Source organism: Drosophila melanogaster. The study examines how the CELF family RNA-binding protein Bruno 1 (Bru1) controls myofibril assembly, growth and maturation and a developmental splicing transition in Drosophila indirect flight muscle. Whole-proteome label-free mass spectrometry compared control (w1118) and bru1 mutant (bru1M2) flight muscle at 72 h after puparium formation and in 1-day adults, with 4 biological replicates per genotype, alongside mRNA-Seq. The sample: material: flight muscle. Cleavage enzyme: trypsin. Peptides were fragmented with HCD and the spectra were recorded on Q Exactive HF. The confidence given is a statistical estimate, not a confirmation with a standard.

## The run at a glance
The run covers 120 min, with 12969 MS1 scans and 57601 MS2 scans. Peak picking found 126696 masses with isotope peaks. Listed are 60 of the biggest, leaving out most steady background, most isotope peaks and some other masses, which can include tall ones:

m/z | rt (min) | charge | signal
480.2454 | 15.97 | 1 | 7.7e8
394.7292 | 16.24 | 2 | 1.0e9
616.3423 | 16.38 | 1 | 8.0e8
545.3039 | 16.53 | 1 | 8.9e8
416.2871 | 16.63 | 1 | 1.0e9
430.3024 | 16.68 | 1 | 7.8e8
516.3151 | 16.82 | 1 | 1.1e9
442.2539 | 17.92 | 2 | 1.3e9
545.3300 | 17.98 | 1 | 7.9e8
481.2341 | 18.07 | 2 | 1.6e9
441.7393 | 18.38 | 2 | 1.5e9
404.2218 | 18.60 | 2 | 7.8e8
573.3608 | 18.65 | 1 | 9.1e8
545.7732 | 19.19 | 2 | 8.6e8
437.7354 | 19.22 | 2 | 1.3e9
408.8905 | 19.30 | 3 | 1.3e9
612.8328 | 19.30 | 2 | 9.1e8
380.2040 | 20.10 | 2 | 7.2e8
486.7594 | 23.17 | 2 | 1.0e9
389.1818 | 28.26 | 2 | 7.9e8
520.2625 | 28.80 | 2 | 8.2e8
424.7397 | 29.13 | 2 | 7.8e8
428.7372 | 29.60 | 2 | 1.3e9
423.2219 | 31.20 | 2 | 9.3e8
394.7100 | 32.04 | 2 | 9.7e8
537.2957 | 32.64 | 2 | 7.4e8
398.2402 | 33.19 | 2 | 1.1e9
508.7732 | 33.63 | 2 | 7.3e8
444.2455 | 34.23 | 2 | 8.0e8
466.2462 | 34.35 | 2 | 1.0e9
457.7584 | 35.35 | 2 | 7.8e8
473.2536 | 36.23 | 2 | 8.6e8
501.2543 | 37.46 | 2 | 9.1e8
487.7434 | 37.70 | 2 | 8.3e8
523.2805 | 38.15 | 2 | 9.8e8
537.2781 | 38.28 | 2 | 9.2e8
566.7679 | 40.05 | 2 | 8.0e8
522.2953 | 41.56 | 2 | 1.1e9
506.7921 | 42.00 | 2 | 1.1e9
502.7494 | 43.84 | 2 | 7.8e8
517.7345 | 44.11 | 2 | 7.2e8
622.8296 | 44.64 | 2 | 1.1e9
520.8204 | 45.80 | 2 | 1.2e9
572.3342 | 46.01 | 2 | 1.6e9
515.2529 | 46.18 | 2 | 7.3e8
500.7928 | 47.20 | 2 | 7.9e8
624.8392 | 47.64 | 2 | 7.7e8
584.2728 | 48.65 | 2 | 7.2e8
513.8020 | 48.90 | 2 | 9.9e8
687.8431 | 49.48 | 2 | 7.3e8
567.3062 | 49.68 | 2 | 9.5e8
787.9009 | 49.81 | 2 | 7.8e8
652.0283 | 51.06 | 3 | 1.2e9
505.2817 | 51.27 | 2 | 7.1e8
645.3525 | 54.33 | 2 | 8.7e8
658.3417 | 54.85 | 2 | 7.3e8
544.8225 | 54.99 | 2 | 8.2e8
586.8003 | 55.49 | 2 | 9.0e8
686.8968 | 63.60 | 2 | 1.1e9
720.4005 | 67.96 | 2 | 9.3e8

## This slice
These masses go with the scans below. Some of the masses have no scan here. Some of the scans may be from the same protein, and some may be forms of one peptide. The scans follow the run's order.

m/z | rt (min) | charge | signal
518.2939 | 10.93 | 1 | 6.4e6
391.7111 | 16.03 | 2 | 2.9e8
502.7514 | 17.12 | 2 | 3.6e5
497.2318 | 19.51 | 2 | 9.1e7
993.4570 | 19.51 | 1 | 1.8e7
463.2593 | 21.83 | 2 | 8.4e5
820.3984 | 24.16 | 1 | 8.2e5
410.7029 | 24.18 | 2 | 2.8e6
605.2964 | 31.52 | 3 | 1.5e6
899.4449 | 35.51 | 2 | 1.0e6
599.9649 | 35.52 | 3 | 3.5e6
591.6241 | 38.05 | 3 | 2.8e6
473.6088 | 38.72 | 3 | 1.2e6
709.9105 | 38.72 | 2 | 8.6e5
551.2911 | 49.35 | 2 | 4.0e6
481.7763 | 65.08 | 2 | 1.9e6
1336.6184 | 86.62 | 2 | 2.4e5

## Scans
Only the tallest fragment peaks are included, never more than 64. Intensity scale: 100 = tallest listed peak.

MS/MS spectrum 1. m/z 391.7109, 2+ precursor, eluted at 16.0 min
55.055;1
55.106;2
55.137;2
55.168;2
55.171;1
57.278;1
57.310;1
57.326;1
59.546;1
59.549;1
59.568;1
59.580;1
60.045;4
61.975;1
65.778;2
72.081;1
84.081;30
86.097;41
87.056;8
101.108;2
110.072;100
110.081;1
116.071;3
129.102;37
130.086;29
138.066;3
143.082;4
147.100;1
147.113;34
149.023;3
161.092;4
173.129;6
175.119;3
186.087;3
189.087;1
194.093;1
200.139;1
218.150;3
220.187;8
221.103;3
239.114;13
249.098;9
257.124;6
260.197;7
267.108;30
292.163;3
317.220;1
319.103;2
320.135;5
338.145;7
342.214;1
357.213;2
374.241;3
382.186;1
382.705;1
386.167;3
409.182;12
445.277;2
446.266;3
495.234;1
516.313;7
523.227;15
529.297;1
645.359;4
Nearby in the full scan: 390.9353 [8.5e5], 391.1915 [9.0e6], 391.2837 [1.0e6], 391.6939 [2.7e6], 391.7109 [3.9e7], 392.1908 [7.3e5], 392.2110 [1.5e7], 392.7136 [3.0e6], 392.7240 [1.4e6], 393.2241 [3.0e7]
Top candidate: HEAANLK
Assignment confidence: 99%
Interpreted peaks:
imm. K-NH3	84.081
imm. L/I	86.097
imm. N	87.056
imm. K	101.108
imm. H	110.072
y1-H2O	129.102
y1-NH3	130.086
int. AA	143.082
y1	147.113
int. AN	186.087
a2	239.114
b2-H2O	249.098
int. AAN	257.124
y2	260.197
b2	267.108
b3-H2O	320.135
b3	338.145
y3-NH3	357.213
y3	374.241
p-H2O++	382.705
int. EAAN	386.167
b4	409.182
y4	445.277
a5	495.234
y5	516.313
b5	523.227
y6	645.359

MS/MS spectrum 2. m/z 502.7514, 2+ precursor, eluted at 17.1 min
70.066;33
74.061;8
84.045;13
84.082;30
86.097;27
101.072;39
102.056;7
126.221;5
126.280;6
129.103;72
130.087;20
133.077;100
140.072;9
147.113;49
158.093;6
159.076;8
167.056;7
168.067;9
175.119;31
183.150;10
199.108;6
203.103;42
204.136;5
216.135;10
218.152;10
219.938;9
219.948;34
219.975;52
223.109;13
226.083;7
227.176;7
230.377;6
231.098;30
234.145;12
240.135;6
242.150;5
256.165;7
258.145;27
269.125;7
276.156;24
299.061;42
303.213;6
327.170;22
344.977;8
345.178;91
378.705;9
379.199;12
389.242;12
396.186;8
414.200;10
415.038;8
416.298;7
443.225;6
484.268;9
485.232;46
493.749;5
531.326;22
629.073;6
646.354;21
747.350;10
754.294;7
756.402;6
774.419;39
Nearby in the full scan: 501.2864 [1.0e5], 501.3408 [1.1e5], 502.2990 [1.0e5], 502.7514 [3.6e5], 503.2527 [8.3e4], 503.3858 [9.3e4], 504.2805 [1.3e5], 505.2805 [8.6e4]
Top candidate: TEQDDIKR
Assignment confidence: 90%
Interpreted peaks:
a1	74.061
imm. E-H2O	84.045
imm. K-NH3	84.082
imm. L/I	86.097
imm. Q	101.072
imm. E	102.056
y1-NH3	158.093
y1	175.119
a2	203.103
b2	231.098
y2	303.213
y6-H2O++	378.705
y6-NH3++	379.199
y3	416.298
y7-H2O++	443.225
p-H2O++	493.749
y4	531.326
y5	646.354
y6-H2O	756.402
y6	774.419

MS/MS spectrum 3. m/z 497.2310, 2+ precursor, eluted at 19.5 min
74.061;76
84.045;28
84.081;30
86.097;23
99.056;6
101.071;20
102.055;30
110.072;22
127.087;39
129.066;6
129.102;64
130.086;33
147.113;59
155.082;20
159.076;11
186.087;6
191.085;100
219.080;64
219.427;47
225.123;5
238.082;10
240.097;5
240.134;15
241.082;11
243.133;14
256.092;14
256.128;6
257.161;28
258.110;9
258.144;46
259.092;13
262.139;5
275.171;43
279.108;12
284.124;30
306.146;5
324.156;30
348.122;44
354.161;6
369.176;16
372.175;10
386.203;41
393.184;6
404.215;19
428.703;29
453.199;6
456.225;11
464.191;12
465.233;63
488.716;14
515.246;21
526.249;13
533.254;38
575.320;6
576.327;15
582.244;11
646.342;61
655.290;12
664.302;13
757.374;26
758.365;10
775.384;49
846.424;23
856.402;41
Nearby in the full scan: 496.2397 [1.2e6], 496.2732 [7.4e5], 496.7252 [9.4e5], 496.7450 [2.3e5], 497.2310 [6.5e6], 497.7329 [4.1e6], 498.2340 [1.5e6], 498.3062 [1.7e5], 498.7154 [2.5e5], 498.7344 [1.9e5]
Top candidate: M[+15.9949]AELEEQK
Assignment confidence: 99%
Interpreted peaks:
imm. E-H2O	84.045
imm. K-NH3	84.081
imm. L/I	86.097
imm. Q	101.071
imm. E	102.055
y1-H2O	129.102
y1-NH3	130.086
y1	147.113
b2-CH4SO	155.082
a2	191.085
b2	219.080
int. EL-H2O	225.123
int. EQ-H2O	240.097
int. EE-H2O	241.082
int. EL	243.133
y2-H2O	257.161
int. EQ	258.110
y2-NH3	258.144
int. EE	259.092
y2	275.171
b3-CH4SO	284.124
b3	348.122
int. ELE	372.175
y3-H2O	386.203
y3	404.215
p-CH4SO++	465.233
p-NH3++	488.716
y4-H2O	515.246
b5-CH4SO	526.249
y4	533.254
y5	646.342
b6-CH4SO	655.290
y6-H2O	757.374
y6	775.384
y7	846.424

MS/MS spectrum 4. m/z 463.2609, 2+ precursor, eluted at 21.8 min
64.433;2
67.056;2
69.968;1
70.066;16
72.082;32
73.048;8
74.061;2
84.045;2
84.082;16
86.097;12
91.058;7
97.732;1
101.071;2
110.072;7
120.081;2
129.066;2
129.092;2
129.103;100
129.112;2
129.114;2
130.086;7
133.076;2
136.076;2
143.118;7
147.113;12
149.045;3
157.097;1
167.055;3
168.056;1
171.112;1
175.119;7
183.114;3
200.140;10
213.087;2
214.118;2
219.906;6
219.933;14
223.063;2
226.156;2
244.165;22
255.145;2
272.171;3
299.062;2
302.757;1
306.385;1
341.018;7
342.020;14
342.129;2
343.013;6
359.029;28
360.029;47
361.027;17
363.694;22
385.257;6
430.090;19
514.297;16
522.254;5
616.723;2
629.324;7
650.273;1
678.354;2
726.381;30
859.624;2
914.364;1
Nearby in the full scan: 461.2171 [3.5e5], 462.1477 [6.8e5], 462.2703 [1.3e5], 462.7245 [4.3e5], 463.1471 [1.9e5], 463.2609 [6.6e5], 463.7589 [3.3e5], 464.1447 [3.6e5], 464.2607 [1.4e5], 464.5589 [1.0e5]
Top candidate: AKPDELPR
Assignment confidence: 99%
Interpreted peaks:
imm. P	70.066
imm. E-H2O	84.045
imm. K-NH3	84.082
imm. L/I	86.097
imm. R	129.114
y1	175.119
b2-NH3	183.114
b2	200.140
y2-NH3	255.145
y2	272.171
int. PDE	342.129
y6++	363.694
y3	385.257
y4	514.297
y5	629.324
y6	726.381

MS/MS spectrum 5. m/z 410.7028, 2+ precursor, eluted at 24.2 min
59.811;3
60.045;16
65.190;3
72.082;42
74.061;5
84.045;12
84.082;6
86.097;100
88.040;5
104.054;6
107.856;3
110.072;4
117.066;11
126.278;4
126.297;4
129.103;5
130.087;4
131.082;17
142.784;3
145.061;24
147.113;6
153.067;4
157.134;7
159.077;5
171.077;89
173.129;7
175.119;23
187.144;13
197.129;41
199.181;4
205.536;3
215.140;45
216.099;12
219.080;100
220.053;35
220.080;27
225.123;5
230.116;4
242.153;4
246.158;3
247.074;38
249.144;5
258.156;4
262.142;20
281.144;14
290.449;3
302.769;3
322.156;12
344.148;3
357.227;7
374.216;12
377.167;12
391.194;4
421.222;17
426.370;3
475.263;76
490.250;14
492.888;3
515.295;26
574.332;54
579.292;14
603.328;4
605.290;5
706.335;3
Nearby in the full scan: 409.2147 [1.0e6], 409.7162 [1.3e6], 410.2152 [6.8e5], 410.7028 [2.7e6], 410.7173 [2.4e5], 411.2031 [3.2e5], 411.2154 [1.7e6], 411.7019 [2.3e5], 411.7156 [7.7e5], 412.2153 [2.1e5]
Top candidate: DMVTQAR
Assignment confidence: 95%
Interpreted peaks:
imm. V	72.082
imm. T	74.061
imm. Q-NH3	84.045
a1	88.040
imm. M	104.054
y1	175.119
a2	219.080
y2	246.158
b2	247.074
y3	374.216
y4	475.263
y5	574.332

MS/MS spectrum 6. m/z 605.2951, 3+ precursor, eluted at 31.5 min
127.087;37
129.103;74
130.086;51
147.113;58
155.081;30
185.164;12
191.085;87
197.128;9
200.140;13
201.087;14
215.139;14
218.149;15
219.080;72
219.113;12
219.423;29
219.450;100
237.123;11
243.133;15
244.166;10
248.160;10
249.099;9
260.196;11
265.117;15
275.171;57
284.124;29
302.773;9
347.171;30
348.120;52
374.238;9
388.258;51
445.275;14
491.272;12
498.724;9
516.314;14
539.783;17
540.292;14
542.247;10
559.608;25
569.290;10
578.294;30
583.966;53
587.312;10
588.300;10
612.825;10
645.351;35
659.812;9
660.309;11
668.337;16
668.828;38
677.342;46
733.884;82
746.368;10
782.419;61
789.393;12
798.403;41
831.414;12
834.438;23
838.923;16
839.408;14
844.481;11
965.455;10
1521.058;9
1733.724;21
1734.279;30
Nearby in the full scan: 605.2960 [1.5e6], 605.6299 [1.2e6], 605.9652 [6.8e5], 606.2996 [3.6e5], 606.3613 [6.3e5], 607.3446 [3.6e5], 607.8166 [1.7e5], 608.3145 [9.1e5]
Relative to scan 3, the neutral mass is about 820.42 Da heavier. Shared peaks include scan 3's b2, b3 and y1.
Top candidate: M[+15.9949]AELEEQK[+57.0215]HEAANLK
Assignment confidence: 65%
Other possibilities: M[+15.9949]AELEE[+57.0215]QKHEAANLK (5%)
The peaks do not settle the modification site.
Interpreted peaks for the first candidate:
y1-H2O	129.103
y1-NH3	130.086
y1	147.113
b2-CH4SO	155.081
a2	191.085
int. AE	201.087
int. EL-CO	215.139
b2	219.080
int. EL	243.133
y2	260.196
b3-CH4SO	284.124
b3	348.120
y3	374.238
y4	445.275
y5	516.314
y9-NH3++	539.783
p-CH4SO+++	583.966
y10++	612.825
y6	645.351
y11-H2O++	668.337
y11-NH3++	668.828
y11++	677.342
y12++	733.884
y7	782.419
y13-H2O++	789.393
y13++	798.403

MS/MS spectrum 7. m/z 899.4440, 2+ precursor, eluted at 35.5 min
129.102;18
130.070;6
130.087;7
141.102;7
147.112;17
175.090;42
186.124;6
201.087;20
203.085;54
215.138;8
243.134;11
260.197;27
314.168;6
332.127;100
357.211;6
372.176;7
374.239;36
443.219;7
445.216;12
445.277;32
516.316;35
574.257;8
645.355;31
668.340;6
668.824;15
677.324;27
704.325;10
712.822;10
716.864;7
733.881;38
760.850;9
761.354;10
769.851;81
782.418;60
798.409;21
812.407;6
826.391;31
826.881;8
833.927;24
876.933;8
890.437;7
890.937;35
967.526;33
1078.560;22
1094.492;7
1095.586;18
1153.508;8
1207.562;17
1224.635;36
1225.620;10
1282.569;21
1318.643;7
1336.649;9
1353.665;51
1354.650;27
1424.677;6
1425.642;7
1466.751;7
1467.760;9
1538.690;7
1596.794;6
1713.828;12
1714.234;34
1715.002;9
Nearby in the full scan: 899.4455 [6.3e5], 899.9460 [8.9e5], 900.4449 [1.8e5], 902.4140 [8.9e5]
Compared with scan 1, this peptide measures about 1015.47 Da heavier. The peaks in common include that scan's y1, y2, y3, y4, y5 and y6. Shifted by that mass: that scan's b2 to 1282.569 (b10 here), b5 to 1538.690 (b13 here).
Top candidate: MAELEEQK[+57.0215]HEAANLK
Assignment confidence: 90%
Interpreted peaks:
y1-H2O	129.102
y1-NH3	130.087
y1	147.112
a2	175.090
int. AE	201.087
b2	203.085
int. EL-CO	215.138
int. EL	243.134
y2	260.197
int. AEL	314.168
b3	332.127
y3-NH3	357.211
int. ELE	372.176
y3	374.239
b4	445.216
y4	445.277
y5	516.316
b5	574.257
y6	645.355
y11-H2O++	668.340
y11-NH3++	668.824
b12-NH3++	704.325
b12++	712.822
y12++	733.881
b13-H2O++	760.850
b13-H2O++ isotope	761.354
b13++	769.851
y7	782.418
y13++	798.409
b14++	826.391
y14++	833.927
p-H2O++	890.437
p-NH3++	890.937
y8	967.526
y9-NH3	1078.560
y9	1095.586
b9	1153.508
y10	1224.635
b10	1282.569
y11-NH3	1336.649
y11	1353.665
y12	1466.751
y12 isotope	1467.760
b13	1538.690

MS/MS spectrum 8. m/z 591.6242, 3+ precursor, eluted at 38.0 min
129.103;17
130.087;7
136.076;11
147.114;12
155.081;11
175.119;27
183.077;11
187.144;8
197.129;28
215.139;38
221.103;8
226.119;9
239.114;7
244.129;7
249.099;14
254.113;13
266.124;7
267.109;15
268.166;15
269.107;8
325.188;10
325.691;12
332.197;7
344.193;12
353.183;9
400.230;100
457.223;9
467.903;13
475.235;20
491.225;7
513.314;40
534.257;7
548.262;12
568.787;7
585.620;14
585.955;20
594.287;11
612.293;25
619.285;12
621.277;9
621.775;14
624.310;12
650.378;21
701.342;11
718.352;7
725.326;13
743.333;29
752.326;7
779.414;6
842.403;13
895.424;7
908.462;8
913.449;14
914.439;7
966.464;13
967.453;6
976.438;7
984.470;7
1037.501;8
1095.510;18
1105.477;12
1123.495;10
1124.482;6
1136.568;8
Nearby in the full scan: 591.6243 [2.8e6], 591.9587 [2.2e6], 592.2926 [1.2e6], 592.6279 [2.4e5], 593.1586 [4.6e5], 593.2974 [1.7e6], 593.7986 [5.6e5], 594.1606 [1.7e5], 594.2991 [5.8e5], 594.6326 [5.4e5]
Top candidate: EIEHQVEEEHLPQR
Assignment confidence: 99%
Interpreted peaks:
y1	175.119
a2	215.139
int. PQ	226.119
int. EH-CO	239.114
int. EH-H2O	249.099
int. HQ	266.124
int. EH	267.109
y5++	325.691
y3	400.230
y11+++	467.903
b4-H2O	491.225
y4	513.314
y9++	568.787
p-H2O+++	585.620
p-NH3+++	585.955
b5-H2O	619.285
b10-H2O++	621.775
y10-NH3++	624.310
y5	650.378
y11++	701.342
b6-H2O	718.352
y6	779.414
y7	908.462
b8-H2O	976.438
y8	1037.501
b9-H2O	1105.477
b9	1123.495
y9	1136.568

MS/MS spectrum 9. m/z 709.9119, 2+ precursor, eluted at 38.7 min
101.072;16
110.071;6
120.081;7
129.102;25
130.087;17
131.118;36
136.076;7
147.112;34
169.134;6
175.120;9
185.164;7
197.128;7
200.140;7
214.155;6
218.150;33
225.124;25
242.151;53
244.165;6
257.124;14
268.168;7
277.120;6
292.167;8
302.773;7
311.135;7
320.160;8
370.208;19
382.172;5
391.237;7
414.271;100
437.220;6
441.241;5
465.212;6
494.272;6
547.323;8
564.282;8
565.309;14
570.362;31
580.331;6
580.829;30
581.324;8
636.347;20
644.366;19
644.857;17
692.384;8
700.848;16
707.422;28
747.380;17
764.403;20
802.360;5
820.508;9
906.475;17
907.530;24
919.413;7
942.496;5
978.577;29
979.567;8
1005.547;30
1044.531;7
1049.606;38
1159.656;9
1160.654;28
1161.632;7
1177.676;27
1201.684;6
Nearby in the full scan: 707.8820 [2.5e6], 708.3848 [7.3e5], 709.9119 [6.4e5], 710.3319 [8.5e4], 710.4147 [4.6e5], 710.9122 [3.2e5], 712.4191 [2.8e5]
Top candidate: IQQAASLHGVPVAK
Assignment confidence: 99%
Interpreted peaks:
imm. Q	101.072
imm. H	110.071
y1-H2O	129.102
y1-NH3	130.087
y1	147.112
int. VP-CO	169.134
int. VP	197.128
y2-H2O	200.140
a2	214.155
y2	218.150
b2-NH3	225.124
b2	242.151
int. QQ	257.124
int. PVA	268.168
b3	370.208
y4	414.271
b4	441.241
b5-H2O	494.272
y6	570.362
y12-H2O++	580.331
y12-NH3++	580.829
y13-H2O++	644.366
y13-NH3++	644.857
y7	707.422
y8	820.508
b9	906.475
y9	907.530
y10	978.577
b10	1005.547
y11	1049.606
y12-H2O	1159.656
y12-NH3	1160.654
y12	1177.676
b12	1201.684

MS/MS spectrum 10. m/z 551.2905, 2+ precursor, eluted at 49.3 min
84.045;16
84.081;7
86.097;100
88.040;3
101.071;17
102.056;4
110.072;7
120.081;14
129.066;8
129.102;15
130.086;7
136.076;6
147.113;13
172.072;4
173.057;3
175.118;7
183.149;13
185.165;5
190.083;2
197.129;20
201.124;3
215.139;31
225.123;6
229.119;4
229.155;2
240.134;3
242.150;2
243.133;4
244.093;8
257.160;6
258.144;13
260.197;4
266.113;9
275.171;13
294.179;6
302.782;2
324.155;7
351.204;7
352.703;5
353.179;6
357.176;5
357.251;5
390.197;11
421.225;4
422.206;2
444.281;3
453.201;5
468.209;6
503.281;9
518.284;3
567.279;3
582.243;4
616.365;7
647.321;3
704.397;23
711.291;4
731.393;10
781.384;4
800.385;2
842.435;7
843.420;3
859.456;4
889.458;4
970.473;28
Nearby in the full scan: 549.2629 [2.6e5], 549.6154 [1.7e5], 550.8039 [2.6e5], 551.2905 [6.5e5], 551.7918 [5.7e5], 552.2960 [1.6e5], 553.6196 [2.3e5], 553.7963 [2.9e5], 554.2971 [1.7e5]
Top candidate: EIQDLLDQK
Assignment confidence: 99%
Interpreted peaks:
imm. E-H2O	84.045
imm. K-NH3	84.081
imm. L/I	86.097
imm. D	88.040
imm. Q	101.071
a1	102.056
y1-H2O	129.102
y1-NH3	130.086
y1	147.113
int. DL-CO	201.124
a2	215.139
b2-H2O	225.123
int. DL	229.119
int. IQ	242.150
b2	243.133
int. QD	244.093
y2-H2O	257.160
y2-NH3	258.144
y2	275.171
b3-H2O	353.179
int. IQD	357.176
y3	390.197
y7-H2O++	421.225
b4-H2O	468.209
y4	503.281
y5	616.365
y6	731.393
y7	859.456

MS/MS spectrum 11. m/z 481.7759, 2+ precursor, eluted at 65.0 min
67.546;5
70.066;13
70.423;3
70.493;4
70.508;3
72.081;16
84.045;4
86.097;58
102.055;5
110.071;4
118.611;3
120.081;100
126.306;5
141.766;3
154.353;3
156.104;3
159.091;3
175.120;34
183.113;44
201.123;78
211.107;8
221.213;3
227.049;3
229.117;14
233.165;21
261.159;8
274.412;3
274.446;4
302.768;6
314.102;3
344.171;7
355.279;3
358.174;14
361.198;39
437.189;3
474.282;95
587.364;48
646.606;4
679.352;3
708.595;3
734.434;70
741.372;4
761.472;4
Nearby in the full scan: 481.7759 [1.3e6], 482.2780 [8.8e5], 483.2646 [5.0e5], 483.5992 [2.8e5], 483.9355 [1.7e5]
Top candidate: EVFLLWR
Assignment confidence: 99%
Interpreted peaks:
imm. V	72.081
imm. E-H2O	84.045
imm. L/I	86.097
a1	102.055
imm. F	120.081
imm. W	159.091
y1	175.120
a2	201.123
b2-H2O	211.107
b2	229.117
int. FL-CO	233.165
int. FL	261.159
y2-NH3	344.171
b3-H2O	358.174
y2	361.198
y3	474.282
y4	587.364
y5	734.434

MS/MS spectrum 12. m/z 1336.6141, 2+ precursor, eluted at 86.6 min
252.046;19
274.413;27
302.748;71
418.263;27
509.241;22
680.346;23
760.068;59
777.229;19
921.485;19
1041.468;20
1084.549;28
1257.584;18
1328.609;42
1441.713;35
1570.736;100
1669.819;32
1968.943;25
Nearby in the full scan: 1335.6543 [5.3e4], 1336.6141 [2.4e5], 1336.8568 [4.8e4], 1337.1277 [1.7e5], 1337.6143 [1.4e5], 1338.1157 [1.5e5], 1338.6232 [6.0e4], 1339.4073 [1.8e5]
Top candidate: EIDTNMNGQVELDEYLQMMSAIK
Assignment confidence: 90%
Interpreted peaks:
y4	418.263
y6	680.346
y8	921.485
y9	1084.549
y11	1328.609
y12	1441.713
y13	1570.736
y14	1669.819
y17	1968.943

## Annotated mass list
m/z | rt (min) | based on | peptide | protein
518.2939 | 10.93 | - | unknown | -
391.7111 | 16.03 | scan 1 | HEAANLK | Gpo1
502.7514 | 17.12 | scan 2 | TEQDDIKR | Sap-r
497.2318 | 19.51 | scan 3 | M[+15.9949]AELEEQK | Gpo1
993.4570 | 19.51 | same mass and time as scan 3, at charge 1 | M[+15.9949]AELEEQK | Gpo1
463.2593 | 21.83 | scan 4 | AKPDELPR | Tmem126
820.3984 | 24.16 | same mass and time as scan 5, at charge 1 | DMVTQAR | Sap-r
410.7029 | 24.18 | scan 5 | DMVTQAR | Sap-r
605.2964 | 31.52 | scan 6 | M[+15.9949]AELEEQK[+57.0215]HEAANLK (uncertain) | Gpo1, if the peptide is right
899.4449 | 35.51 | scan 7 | MAELEEQK[+57.0215]HEAANLK | Gpo1
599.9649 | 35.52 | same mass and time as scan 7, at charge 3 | MAELEEQK[+57.0215]HEAANLK | Gpo1
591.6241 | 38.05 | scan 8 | EIEHQVEEEHLPQR | Tmem126
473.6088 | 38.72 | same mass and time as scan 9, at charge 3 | IQQAASLHGVPVAK | MetRS-m
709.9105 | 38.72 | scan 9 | IQQAASLHGVPVAK | MetRS-m
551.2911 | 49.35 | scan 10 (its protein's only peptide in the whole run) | EIQDLLDQK | GH02741p2 (B7YZN6) (rests on one peptide)
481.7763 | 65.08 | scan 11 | EVFLLWR | Tmem126
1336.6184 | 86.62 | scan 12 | EIDTNMNGQVELDEYLQMMSAIK | Gpo1

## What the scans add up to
- Scans 1, 3, 7 and 12: 4 peptides of Glycerol-3-phosphate dehydrogenase (Gpo1, Q7K569). These scans cover residues 665-687 and 699-713 of its 724 residues. Scan 6 may belong here too.
- Scans 2 and 5: 2 peptides of BcDNA.GH08312 (Sap-r, Q9Y125). These scans cover residues 77-83 and 795-802 of its 953 residues.
- Scans 4, 8 and 11: 3 peptides of Transmembrane protein 126 (Tmem126, Q9VLM7). These scans cover residues 6-13, 160-166 and 207-220 of its 223 residues.